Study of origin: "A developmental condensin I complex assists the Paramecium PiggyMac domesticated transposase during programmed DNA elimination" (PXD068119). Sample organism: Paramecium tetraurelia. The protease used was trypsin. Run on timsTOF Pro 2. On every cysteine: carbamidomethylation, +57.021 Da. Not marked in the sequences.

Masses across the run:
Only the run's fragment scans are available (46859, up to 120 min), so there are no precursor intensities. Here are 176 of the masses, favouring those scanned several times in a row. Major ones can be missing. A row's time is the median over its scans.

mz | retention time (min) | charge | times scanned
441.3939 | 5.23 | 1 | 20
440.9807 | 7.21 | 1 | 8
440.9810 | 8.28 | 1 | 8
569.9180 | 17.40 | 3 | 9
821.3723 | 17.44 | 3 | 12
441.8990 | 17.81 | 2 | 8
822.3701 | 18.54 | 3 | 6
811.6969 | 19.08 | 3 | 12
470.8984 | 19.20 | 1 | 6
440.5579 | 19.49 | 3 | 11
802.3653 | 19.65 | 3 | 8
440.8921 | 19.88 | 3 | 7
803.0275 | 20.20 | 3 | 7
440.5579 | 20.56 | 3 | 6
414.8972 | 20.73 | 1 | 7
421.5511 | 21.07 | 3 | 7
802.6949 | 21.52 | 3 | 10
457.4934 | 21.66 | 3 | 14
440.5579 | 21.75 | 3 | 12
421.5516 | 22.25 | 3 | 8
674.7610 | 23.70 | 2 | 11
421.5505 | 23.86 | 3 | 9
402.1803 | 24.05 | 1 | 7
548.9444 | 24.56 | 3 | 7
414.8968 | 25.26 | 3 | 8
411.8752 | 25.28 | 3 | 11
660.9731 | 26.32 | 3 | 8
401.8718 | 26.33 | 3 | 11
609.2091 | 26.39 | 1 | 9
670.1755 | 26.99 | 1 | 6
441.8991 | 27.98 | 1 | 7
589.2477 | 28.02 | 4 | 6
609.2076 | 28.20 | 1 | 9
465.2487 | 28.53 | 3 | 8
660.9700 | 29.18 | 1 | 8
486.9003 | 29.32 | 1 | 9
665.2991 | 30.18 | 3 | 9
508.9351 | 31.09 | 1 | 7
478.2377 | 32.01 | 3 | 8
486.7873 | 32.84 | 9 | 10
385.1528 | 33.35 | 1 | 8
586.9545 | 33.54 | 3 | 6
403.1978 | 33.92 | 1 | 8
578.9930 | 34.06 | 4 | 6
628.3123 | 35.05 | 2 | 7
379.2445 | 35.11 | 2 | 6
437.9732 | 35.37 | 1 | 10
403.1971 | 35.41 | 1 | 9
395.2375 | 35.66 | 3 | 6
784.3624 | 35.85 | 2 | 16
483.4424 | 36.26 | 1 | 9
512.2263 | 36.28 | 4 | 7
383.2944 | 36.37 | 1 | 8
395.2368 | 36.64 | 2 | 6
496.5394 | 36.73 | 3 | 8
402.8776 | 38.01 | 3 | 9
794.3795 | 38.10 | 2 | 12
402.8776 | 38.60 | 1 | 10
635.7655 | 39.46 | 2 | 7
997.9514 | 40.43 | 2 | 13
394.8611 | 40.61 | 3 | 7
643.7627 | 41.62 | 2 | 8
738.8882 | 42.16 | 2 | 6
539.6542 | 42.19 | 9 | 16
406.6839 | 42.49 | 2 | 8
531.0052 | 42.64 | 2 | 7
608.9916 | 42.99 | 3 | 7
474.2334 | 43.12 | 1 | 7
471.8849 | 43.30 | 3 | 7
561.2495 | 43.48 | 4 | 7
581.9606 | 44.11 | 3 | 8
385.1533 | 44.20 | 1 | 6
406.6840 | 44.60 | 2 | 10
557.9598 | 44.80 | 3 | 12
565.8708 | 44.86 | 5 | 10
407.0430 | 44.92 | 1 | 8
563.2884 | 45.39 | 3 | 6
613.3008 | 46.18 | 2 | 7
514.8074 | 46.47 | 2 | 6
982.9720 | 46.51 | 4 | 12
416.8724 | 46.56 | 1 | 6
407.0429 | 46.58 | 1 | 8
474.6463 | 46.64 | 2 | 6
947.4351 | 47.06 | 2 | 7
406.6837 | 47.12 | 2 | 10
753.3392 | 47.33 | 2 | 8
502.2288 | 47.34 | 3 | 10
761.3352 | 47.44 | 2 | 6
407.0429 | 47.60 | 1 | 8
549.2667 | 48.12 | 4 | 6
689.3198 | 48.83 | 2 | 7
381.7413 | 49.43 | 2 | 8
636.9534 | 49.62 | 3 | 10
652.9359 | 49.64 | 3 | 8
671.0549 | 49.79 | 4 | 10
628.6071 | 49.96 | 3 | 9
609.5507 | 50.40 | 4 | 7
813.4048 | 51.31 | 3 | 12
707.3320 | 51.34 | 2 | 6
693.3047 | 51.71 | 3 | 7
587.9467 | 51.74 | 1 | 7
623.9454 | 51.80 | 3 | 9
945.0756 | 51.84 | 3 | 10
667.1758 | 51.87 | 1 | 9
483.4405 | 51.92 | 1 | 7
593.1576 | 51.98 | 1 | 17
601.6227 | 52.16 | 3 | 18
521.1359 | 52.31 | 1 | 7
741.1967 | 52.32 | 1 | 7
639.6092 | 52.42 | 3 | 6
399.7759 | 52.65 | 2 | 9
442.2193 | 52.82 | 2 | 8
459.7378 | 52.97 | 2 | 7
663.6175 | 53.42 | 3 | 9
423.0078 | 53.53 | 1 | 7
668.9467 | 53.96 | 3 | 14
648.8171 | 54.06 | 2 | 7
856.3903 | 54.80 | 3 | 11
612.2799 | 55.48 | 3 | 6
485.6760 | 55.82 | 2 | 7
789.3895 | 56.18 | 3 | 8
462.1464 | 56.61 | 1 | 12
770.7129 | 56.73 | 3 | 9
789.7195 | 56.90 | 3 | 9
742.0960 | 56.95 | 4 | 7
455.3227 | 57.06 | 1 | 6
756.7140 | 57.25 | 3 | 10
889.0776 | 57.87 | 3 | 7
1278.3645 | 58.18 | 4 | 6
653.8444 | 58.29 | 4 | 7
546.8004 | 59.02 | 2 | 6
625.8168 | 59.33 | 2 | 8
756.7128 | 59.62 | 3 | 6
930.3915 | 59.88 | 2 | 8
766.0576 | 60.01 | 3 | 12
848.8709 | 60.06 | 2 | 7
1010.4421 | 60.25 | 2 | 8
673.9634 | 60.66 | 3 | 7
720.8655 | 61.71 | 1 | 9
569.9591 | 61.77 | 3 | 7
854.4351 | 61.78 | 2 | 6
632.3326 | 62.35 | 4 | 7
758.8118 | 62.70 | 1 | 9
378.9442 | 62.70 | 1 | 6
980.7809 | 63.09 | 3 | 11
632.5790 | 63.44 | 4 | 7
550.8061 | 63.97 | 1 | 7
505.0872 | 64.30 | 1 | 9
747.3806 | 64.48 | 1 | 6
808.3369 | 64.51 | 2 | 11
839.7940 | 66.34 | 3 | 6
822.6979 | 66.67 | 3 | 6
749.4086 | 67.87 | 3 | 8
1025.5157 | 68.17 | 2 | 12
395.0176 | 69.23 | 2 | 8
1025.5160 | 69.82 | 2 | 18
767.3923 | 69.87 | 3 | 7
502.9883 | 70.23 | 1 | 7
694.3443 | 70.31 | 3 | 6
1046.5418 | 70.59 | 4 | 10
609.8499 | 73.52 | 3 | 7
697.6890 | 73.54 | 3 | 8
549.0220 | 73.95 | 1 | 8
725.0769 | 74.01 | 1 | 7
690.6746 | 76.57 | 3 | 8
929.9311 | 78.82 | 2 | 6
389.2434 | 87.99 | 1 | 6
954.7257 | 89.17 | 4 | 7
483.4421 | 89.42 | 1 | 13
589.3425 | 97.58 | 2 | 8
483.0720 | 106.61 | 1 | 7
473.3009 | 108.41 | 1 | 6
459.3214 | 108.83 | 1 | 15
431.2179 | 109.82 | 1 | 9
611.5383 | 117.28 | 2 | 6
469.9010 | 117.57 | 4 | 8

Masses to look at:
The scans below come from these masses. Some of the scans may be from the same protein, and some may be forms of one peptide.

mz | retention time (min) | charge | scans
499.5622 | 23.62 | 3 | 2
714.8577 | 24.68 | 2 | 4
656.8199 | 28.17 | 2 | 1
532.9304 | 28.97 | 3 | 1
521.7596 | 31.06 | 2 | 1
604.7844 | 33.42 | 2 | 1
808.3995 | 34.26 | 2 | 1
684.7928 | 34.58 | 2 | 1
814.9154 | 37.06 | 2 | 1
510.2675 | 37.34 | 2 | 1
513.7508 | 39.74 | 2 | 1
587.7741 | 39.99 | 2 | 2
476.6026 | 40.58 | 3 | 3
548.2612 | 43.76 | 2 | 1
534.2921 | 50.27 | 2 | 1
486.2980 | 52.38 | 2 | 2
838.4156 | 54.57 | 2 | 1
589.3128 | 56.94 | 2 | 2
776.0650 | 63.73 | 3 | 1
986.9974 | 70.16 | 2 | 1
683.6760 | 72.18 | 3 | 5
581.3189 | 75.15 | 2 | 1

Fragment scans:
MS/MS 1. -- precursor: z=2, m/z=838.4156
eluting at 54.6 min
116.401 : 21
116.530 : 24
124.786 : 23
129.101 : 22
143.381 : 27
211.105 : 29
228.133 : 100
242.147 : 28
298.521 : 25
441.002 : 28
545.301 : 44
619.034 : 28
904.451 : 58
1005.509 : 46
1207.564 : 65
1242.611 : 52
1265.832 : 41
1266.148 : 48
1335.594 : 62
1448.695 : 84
Fragment assignments:
y4: 545.30
y7: 904.45
y8: 1005.51
y10: 1207.56
y11: 1335.59
y12: 1448.70
b2: 228.13
b2-NH3: 211.11
QL internal: 242.15
Sequence: VQLQSDTPFDQEIR
Assignment confidence: highly likely

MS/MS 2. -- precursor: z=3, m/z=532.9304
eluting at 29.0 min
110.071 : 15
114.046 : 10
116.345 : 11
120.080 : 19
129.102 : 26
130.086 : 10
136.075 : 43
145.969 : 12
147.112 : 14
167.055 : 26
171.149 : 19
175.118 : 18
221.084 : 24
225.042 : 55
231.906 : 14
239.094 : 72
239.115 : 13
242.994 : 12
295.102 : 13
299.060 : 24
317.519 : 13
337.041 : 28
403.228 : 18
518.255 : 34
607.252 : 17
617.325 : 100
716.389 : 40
Fragment assignments:
y1: 175.12
y3: 403.23
y4: 518.26
y5: 617.33
y6: 716.39
b2: 239.12
imm. H: 110.07
imm. F: 120.08
Sequence: THQHEFTVVDVER
Assignment confidence: almost certain

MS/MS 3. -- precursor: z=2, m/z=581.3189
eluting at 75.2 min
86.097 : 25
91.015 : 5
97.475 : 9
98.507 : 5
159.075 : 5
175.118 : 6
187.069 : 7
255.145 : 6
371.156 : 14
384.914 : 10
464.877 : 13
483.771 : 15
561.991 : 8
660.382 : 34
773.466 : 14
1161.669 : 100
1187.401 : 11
Fragment assignments:
y1: 175.12
y5: 660.38
y6: 773.47
b2: 187.07
b4-H2O: 371.16
a2: 159.08
imm. L/I: 86.10
Sequence: DATTIMQLIR
Assignment confidence: highly likely

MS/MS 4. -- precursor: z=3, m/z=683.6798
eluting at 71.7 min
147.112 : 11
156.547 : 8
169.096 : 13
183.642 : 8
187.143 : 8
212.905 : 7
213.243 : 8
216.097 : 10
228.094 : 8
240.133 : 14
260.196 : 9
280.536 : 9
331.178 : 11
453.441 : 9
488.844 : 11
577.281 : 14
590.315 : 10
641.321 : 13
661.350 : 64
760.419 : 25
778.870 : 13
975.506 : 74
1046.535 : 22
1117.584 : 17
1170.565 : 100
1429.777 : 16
Fragment assignments:
y1: 147.11
y2: 260.20
y5: 590.32
y6: 661.35
y6 2+: 331.18
y7: 760.42
y9: 975.51
y10: 1046.54
y11: 1117.58
b8: 641.32
SQ internal: 216.10
Sequence: AADGALAAYQAASQVANSELK
Assignment confidence: highly likely

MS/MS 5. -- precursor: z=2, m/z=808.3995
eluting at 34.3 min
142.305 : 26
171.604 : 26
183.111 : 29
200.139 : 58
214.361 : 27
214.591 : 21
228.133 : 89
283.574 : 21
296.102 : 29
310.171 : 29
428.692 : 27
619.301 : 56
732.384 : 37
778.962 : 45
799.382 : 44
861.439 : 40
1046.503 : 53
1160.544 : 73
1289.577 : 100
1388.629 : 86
Fragment assignments:
y5: 619.30
y6: 732.38
y9: 1046.50
y10: 1160.54
y11: 1289.58
b2: 228.13
b3-NH3: 310.17
a2: 200.14
parent-H2O 2+: 799.38
Sequence: QVVENGQELSVEER
Assignment confidence: almost certain

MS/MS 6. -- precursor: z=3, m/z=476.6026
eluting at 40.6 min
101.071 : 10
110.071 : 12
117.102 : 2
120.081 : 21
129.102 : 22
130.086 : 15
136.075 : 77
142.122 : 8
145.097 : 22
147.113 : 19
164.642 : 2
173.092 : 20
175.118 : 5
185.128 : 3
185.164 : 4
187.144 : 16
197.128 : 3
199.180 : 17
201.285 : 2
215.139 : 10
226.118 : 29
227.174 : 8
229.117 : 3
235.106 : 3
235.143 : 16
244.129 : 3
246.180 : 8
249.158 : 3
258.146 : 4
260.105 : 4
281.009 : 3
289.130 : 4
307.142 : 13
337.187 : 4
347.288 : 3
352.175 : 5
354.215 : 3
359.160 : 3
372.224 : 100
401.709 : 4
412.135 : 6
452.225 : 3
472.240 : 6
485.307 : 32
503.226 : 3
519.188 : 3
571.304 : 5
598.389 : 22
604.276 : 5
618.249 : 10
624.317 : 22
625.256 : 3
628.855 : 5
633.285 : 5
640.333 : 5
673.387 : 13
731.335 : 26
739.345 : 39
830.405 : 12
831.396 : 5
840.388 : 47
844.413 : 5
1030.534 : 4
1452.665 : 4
Fragment assignments:
y1: 147.11
y3: 372.22
y4: 485.31
y5: 598.39
b2: 260.11
b4: 503.23
b5: 618.25
b6: 731.34
b7: 830.41
y1-H2O: 129.10
y1-NH3: 130.09
y2-NH3: 258.15
y3-H2O: 354.22
KDDL internal: 472.24
CKDD internal: 519.19
imm. Q: 101.07
Sequence: VCKDDLVILPQK
Assignment confidence: almost certain

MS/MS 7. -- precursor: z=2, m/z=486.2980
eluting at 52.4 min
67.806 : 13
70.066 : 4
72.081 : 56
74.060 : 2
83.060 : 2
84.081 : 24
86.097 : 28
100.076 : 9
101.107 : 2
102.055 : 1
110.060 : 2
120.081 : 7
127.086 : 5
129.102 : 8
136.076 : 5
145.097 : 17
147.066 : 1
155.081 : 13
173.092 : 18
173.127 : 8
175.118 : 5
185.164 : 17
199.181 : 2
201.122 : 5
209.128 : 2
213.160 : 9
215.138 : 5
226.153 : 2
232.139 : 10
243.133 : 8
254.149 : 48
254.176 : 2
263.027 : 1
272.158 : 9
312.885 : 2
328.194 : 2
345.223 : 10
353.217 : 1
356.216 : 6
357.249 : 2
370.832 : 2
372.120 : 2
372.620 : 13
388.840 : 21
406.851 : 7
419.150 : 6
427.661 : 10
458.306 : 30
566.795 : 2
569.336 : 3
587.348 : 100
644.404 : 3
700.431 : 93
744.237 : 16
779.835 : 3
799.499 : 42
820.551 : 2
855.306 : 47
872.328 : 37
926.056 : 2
Fragment assignments:
y1: 175.12
y2: 232.14
y3: 345.22
y4: 458.31
y5: 587.35
y6: 700.43
y7: 799.50
b2: 173.09
b3: 272.16
y3-NH3: 328.19
y5-H2O: 569.34
b2-H2O: 155.08
b3-H2O: 254.15
a2: 145.10
TV-CO internal: 173.13
VI-CO internal: 185.16
TV internal: 201.12
VI internal: 213.16
IE-CO internal: 215.14
IE internal: 243.13
IEI internal: 356.22
imm. V: 72.08
imm. T: 74.06
imm. L/I: 86.10
imm. E: 102.06
Sequence: ATVIEIIGR
Assignment confidence: almost certain

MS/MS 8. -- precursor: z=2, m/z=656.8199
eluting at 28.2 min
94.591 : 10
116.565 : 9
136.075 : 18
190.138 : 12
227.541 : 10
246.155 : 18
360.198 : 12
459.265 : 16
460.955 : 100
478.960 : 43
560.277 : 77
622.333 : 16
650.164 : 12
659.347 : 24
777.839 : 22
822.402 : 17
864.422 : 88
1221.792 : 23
Fragment assignments:
y2: 246.16
y3: 360.20
y4: 459.27
y5: 622.33
y7: 864.42
imm. Y: 136.08
Sequence: TSLM(ox)NQYVNAR
Assignment confidence: almost certain

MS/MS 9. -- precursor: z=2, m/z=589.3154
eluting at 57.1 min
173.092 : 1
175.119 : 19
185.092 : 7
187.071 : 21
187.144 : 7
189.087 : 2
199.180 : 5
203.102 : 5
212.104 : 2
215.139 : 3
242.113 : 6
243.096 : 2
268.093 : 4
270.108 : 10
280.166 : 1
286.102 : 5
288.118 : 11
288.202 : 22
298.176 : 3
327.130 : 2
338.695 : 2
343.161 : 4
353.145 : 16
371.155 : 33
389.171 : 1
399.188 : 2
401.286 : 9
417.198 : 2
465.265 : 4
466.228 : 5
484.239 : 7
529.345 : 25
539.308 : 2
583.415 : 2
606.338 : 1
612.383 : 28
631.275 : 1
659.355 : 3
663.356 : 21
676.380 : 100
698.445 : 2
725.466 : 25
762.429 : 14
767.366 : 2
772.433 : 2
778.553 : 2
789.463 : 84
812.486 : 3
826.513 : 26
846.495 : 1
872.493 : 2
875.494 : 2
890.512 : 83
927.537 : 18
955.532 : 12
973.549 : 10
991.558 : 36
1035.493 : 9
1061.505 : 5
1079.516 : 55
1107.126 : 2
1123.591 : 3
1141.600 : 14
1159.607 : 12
Compared with scan 3, the neutral mass is about 15.99 Da heavier. Shared peaks include scan 3's b2 and y1. Shifted by that mass: scan 3's y5 to 676.38, y6 to 789.46.
Fragment assignments:
y1: 175.12
y2: 288.20
y3: 401.29
y4: 529.35
y5: 676.38
y5 2+: 338.70
y6: 789.46
y7: 890.51
y8: 991.56
b2: 187.07
b3: 288.12
b4: 389.17
y5-CH4SO: 612.38
y5-NH3: 659.36
y6-CH4SO: 725.47
y6-NH3: 772.43
y7-CH4SO: 826.51
y7-H2O: 872.49
y8-H2O: 973.55
b3-H2O: 270.11
b4-H2O: 371.16
b5-H2O: 484.24
b6-H2O: 631.28
AT internal: 173.09
TT-H2O internal: 185.09
TI-CO internal: 187.14
TT internal: 203.10
TI internal: 215.14
Sequence: DATTIM(ox)QLIR
Assignment confidence: almost certain

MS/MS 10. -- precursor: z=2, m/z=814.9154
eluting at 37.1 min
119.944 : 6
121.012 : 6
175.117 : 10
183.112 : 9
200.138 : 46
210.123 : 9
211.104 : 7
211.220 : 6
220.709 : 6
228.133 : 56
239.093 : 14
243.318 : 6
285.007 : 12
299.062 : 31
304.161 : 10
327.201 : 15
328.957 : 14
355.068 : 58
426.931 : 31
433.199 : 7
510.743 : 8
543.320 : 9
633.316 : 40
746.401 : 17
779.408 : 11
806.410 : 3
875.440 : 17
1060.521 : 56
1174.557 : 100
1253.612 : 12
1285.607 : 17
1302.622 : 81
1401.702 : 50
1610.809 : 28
Fragment assignments:
y1: 175.12
y2: 304.16
y3: 433.20
y5: 633.32
y6: 746.40
y7: 875.44
y9: 1060.52
y10: 1174.56
y11: 1302.62
y12: 1401.70
b2: 228.13
b3: 327.20
y11-NH3: 1285.61
b2-H2O: 210.12
b2-NH3: 211.10
a2: 200.14
Sequence: QVVQNGQELSIEER
Assignment confidence: almost certain

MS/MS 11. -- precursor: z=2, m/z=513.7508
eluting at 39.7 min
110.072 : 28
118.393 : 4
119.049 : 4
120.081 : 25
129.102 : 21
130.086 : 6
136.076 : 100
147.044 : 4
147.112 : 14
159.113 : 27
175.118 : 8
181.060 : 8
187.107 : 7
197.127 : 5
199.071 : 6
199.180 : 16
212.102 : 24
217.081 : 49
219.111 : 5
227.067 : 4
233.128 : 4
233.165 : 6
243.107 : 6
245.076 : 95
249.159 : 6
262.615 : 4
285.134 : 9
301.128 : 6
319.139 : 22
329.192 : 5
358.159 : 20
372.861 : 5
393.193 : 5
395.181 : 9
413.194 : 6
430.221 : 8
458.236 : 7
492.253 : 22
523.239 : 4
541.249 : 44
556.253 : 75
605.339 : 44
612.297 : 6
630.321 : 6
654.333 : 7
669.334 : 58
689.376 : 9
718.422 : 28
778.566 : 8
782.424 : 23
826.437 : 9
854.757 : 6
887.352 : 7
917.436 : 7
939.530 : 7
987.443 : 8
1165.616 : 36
Fragment assignments:
y1: 175.12
y3: 393.19
y4: 556.25
y5: 669.33
y6: 782.42
b2: 245.08
b3: 358.16
y3-CH4SO: 329.19
y4-CH4SO: 492.25
y5-CH4SO: 605.34
y6-CH4SO: 718.42
b2-H2O: 227.07
a2: 217.08
imm. Y: 136.08
Sequence: DELLYM(ox)AR
Assignment confidence: almost certain

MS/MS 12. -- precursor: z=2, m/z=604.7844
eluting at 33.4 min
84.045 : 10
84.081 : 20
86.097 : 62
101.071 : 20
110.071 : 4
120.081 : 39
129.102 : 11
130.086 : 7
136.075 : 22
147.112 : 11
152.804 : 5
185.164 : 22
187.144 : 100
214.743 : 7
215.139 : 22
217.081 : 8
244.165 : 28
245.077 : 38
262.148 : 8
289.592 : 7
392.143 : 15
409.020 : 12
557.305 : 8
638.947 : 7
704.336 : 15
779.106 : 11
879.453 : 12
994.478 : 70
Fragment assignments:
y1: 147.11
y2: 244.17
y5: 557.31
y6: 704.34
b2: 245.08
b3: 392.14
y1-H2O: 129.10
y1-NH3: 130.09
a2: 217.08
imm. E-H2O: 84.05
imm. K-NH3: 84.08
imm. L/I: 86.10
imm. Q: 101.07
imm. F: 120.08
Sequence: DEFLM(ox)QGQPK
Assignment confidence: highly likely

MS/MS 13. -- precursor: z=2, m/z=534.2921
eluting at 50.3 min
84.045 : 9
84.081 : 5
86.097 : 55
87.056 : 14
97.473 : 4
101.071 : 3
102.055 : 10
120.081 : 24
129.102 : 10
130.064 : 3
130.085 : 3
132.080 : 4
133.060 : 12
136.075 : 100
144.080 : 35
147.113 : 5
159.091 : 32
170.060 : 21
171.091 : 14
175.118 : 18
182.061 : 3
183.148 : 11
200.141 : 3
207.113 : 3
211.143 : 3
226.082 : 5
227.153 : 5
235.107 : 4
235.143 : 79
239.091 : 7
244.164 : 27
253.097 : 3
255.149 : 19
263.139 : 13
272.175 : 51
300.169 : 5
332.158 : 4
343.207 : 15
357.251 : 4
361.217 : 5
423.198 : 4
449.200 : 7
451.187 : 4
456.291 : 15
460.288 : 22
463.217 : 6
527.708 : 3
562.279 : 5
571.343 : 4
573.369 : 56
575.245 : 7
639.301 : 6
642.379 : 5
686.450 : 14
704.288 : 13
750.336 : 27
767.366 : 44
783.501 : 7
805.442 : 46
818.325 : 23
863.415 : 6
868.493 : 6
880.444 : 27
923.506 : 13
Fragment assignments:
y1: 147.11
y2: 244.16
y3: 357.25
y5: 571.34
y6: 642.38
y7: 805.44
b2: 263.14
y1-H2O: 129.10
y1-NH3: 130.09
a2: 235.14
YAVD internal: 449.20
imm. K-NH3: 84.08
imm. L/I: 86.10
imm. Y: 136.08
Sequence: YVYAVDLPK
Assignment confidence: almost certain

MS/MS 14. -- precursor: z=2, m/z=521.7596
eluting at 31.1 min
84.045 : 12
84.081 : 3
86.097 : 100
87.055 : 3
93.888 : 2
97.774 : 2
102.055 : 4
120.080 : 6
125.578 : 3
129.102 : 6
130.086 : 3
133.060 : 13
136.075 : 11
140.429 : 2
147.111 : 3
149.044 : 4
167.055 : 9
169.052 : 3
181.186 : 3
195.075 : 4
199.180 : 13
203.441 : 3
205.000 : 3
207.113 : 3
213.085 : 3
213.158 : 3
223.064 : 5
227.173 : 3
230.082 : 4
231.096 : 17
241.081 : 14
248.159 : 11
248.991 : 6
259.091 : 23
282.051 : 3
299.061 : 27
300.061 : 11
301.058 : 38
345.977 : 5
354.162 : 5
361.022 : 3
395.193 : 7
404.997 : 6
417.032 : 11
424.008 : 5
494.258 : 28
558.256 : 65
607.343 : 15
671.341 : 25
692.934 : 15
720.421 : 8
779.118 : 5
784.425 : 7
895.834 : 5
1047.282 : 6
Fragment assignments:
y1: 147.11
y2: 248.16
y3: 395.19
y4: 558.26
y5: 671.34
y6: 784.43
b2: 259.09
y1-H2O: 129.10
y1-NH3: 130.09
y4-CH4SO: 494.26
y5-CH4SO: 607.34
y6-CH4SO: 720.42
b2-H2O: 241.08
b3-H2O: 354.16
a1: 102.06
a2: 231.10
LI-CO internal: 199.18
LI internal: 227.17
imm. E-H2O: 84.05
imm. K-NH3: 84.08
imm. L/I: 86.10
imm. Y: 136.08
Sequence: EELIYM(ox)TK
Assignment confidence: almost certain

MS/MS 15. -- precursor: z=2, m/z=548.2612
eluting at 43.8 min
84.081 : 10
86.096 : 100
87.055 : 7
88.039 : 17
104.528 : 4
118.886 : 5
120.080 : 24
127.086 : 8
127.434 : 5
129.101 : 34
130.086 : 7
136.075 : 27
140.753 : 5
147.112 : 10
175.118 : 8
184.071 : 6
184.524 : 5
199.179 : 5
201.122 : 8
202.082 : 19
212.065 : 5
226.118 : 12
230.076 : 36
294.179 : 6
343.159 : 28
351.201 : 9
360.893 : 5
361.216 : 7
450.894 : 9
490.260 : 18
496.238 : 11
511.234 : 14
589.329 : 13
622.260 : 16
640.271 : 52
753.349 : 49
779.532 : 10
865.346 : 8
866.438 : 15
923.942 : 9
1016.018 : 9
Fragment assignments:
y1: 147.11
y2: 294.18
y3: 351.20
y4: 511.23
y5: 640.27
y6: 753.35
y7: 866.44
b2: 230.08
b3: 343.16
y1-H2O: 129.10
y1-NH3: 130.09
y5-H2O: 622.26
b2-H2O: 212.07
a1: 87.06
a2: 202.08
imm. K-NH3: 84.08
imm. L/I: 86.10
imm. D: 88.04
imm. F: 120.08
Sequence: NDLIECGFK
Assignment confidence: almost certain

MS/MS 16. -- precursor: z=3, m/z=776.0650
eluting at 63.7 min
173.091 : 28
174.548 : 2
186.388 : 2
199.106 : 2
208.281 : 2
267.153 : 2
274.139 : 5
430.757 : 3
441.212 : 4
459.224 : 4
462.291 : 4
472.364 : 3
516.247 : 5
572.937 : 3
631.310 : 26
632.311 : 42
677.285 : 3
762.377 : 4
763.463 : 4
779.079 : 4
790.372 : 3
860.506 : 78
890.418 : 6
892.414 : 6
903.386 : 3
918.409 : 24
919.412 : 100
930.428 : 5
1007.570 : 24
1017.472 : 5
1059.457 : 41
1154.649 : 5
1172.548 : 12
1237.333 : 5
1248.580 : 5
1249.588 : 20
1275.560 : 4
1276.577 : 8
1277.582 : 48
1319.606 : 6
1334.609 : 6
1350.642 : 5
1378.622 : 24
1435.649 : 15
Fragment assignments:
y4: 462.29
y7: 763.46
y8: 860.51
y8 2+: 430.76
y9: 1007.57
y10: 1154.65
b9: 930.43
b10: 1059.46
b11: 1172.55
b12: 1319.61
Sequence: AAASQEKDEEIFFPTTVTLTK
Assignment confidence: highly likely

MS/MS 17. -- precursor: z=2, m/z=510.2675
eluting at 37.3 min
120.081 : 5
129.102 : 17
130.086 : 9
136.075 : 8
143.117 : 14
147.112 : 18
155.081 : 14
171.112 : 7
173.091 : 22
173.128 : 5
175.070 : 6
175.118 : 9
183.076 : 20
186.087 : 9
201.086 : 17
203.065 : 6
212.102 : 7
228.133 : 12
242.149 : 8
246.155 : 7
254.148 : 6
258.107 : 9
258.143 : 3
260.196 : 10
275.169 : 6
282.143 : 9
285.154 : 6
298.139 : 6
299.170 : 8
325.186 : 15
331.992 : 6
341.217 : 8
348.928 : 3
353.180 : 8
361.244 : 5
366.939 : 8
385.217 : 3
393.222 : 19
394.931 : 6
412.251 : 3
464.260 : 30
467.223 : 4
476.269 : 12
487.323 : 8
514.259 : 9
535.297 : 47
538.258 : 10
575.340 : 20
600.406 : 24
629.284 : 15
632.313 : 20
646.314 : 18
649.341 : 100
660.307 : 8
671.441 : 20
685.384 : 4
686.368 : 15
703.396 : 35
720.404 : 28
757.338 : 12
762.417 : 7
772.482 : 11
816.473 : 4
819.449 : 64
Fragment assignments:
y1: 175.12
y2: 246.16
y3: 393.22
y4: 464.26
y5: 535.30
y6: 649.34
y7: 762.42
y8: 819.45
b2: 201.09
b3: 258.11
y6-NH3: 632.31
b2-H2O: 183.08
b4-H2O: 353.18
b5-H2O: 467.22
b6-H2O: 538.26
a2: 173.09
GL-CO internal: 143.12
GL internal: 171.11
NA internal: 186.09
LN internal: 228.13
AGL internal: 242.15
GLN internal: 285.15
LNA internal: 299.17
imm. F: 120.08
Sequence: EAGLNAAFAR
Assignment confidence: almost certain
Probably co-isolated: KGQAEDQTALNLIK/3 at m/z 510.28, with y1 147.11, y2 260.20, b4 385.22, y4 487.32, b5 514.26, y5 600.41, b6 629.28, y6 671.44

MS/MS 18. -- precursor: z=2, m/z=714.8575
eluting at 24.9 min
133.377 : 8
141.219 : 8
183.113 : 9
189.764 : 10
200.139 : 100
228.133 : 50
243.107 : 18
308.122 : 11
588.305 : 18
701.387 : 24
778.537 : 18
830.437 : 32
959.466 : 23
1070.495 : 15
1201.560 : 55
Fragment assignments:
y5: 588.31
y6: 701.39
y7: 830.44
y8: 959.47
y10: 1201.56
b2: 228.13
y9-NH3: 1070.50
a2: 200.14
NQ internal: 243.11
Sequence: NLNQEELNNNVK
Assignment confidence: highly likely

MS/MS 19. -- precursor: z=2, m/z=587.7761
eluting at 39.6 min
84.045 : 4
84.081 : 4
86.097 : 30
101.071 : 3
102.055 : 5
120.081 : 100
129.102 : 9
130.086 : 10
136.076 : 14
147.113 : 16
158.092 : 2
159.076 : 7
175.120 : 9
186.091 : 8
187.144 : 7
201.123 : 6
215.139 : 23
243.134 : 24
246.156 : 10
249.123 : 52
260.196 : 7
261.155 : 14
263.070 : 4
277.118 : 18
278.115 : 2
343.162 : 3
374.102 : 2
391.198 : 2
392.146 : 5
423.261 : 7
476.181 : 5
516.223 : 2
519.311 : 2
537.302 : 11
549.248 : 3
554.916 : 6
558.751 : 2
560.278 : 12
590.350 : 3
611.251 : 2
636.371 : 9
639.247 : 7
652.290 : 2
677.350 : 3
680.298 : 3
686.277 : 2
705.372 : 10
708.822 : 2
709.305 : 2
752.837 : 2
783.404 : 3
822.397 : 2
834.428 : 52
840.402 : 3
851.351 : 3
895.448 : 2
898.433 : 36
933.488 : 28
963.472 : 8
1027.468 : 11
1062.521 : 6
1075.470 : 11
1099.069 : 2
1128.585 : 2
Fragment assignments:
y1: 147.11
y2: 260.20
y3: 423.26
y4: 537.30
y5: 636.37
y6: 783.40
y7: 898.43
y8: 1027.47
b2: 277.12
b3: 392.15
y1-H2O: 129.10
y1-NH3: 130.09
y8-CH4SO: 963.47
b7-CH4SO: 851.35
a2: 249.12
DM(ox) internal: 263.07
NY internal: 278.12
NYI internal: 391.20
DM(ox)VN internal: 476.18
imm. E-H2O: 84.05
imm. K-NH3: 84.08
imm. L/I: 86.10
imm. E: 102.06
imm. F: 120.08
imm. Y: 136.08
Sequence: FEDM(ox)VNYIK
Assignment confidence: almost certain
Probably co-isolated: LEVEDATGTLK/2 at m/z 588.31, with b2 243.13, y5 519.31, y6 590.35, y7 705.37, y9 933.49

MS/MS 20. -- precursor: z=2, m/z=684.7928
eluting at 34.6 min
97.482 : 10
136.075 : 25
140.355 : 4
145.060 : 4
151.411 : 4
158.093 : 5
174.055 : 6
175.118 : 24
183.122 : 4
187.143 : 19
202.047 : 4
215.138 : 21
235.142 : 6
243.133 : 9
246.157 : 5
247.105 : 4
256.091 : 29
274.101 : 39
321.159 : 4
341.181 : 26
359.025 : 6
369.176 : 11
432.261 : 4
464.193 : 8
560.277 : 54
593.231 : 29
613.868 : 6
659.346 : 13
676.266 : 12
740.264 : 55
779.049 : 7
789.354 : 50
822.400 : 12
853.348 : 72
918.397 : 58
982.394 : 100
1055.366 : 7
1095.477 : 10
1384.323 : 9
Fragment assignments:
y1: 175.12
y3: 464.19
y4: 593.23
y5: 740.26
y6: 853.35
y7: 982.39
y8: 1095.48
b3: 274.10
y1-NH3: 158.09
y6-CH4SO: 789.35
y7-CH4SO: 918.40
b3-H2O: 256.09
b4-H2O: 369.18
a2: 145.06
parent-NH3 2+: 676.27
TL-CO internal: 187.14
TL internal: 215.14
LE internal: 243.13
Sequence: GDTLELM(ox)ECER
Assignment confidence: almost certain

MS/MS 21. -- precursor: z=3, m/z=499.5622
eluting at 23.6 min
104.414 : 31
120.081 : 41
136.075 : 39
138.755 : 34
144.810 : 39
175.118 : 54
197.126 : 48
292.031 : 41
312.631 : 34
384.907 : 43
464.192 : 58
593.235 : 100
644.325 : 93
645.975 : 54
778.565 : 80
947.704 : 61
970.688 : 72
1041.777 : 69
Against scan 20, this peptide measures about 128.09 Da heavier. Recurring here: that scan's y1, y3 and y4.
Fragment assignments:
y1: 175.12
y3: 464.19
y4: 593.24
b6: 644.33
Sequence: KGDTLELM(ox)ECER
Assignment confidence: highly likely

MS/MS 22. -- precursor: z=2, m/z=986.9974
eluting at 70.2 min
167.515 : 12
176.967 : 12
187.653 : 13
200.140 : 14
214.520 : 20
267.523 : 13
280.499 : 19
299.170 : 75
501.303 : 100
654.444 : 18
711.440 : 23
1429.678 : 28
Fragment assignments:
y5: 501.30
y7: 711.44
b3: 299.17
Sequence: GIQVFDDETQEPLPGLSK
Assignment confidence: about even

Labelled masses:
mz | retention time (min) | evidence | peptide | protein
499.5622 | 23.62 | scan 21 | KGDTLELM(ox)ECER | Chromosome undetermined scaffold_11, whole genome shotgun sequence (A0BII3)
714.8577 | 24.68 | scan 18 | NLNQEELNNNVK | 60S ribosomal protein L13 (A0EAX9)
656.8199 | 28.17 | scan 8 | TSLM(ox)NQYVNAR | Chromosome undetermined scaffold_13, whole genome shotgun sequence (Q3SD32)
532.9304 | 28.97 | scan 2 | THQHEFTVVDVER | 60S ribosomal export protein NMD3 (A0EA85)
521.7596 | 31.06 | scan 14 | EELIYM(ox)TK | Chromosome undetermined scaffold_26, whole genome shotgun sequence (A0CS65)
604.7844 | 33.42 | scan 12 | DEFLM(ox)QGQPK | Chromosome undetermined scaffold_13, whole genome shotgun sequence (Q3SD32)
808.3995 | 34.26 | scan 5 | QVVENGQELSVEER | Chromosome undetermined scaffold_26, whole genome shotgun sequence (A0CS65)
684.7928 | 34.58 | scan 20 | GDTLELM(ox)ECER | Chromosome undetermined scaffold_11, whole genome shotgun sequence (A0BII3)
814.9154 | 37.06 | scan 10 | QVVQNGQELSIEER | a variant or close relative of Chromosome undetermined scaffold_26, whole genome shotgun sequence (A0CS65)
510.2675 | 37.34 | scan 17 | EAGLNAAFAR | 60S ribosomal protein L13 (A0EAX9)
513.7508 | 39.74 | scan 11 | DELLYM(ox)AR | a variant or close relative of Chromosome undetermined scaffold_26, whole genome shotgun sequence (A0CS65)
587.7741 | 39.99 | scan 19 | FEDM(ox)VNYIK | Chromosome undetermined scaffold_26, whole genome shotgun sequence (A0CS65)
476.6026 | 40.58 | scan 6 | VCKDDLVILPQK | 60S ribosomal export protein NMD3 (A0EA85)
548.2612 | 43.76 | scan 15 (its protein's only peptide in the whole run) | NDLIECGFK | TOG domain-containing protein (A0BTP2) (rests on one peptide)
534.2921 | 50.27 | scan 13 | YVYAVDLPK | 60S ribosomal export protein NMD3 (A0EA85)
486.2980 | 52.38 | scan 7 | ATVIEIIGR | Chromosome undetermined scaffold_11, whole genome shotgun sequence (A0BII3)
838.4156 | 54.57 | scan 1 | VQLQSDTPFDQEIR | Nucleoporin (A0DZS5)
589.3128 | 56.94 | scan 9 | DATTIM(ox)QLIR | Chromosome undetermined scaffold_26, whole genome shotgun sequence (A0CS65)
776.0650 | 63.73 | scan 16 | AAASQEKDEEIFFPTTVTLTK | Chromosome undetermined scaffold_13, whole genome shotgun sequence (Q3SD32)
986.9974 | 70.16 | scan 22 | GIQVFDDETQEPLPGLSK (uncertain) | Sidoreflexin (A0CB33), if the peptide is right
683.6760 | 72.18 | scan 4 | AADGALAAYQAASQVANSELK | Chromosome undetermined scaffold_26, whole genome shotgun sequence (A0CS65)
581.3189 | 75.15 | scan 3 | DATTIMQLIR | Chromosome undetermined scaffold_26, whole genome shotgun sequence (A0CS65)

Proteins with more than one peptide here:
- Scans 2, 6 and 13: 3 peptides of 60S ribosomal export protein NMD3 (GSPATT00024934001, A0EA85). These scans cover residues 236-256 and 309-321 of its 537 residues.
- Scans 3, 4, 5, 9, 10, 11, 14 and 19: 7 peptides of Chromosome undetermined scaffold_26, whole genome shotgun sequence (GSPATT00003902001, A0CS65) or of its close relatives.
- Scans 7, 20 and 21: 3 peptides of Chromosome undetermined scaffold_11, whole genome shotgun sequence (GSPATT00003033001, A0BII3). These scans cover residues 13-21 and 52-63 of its 69 residues.
- Scans 8, 12 and 16: 3 peptides of Chromosome undetermined scaffold_13, whole genome shotgun sequence (rab_B30, Q3SD32). These scans cover residues 22-32, 104-113 and 173-193 of its 206 residues.
- Scans 17 and 18: 2 peptides of 60S ribosomal protein L13 (GSPATT00025180001, A0EAX9). These scans cover residues 80-89 and 101-112 of its 208 residues.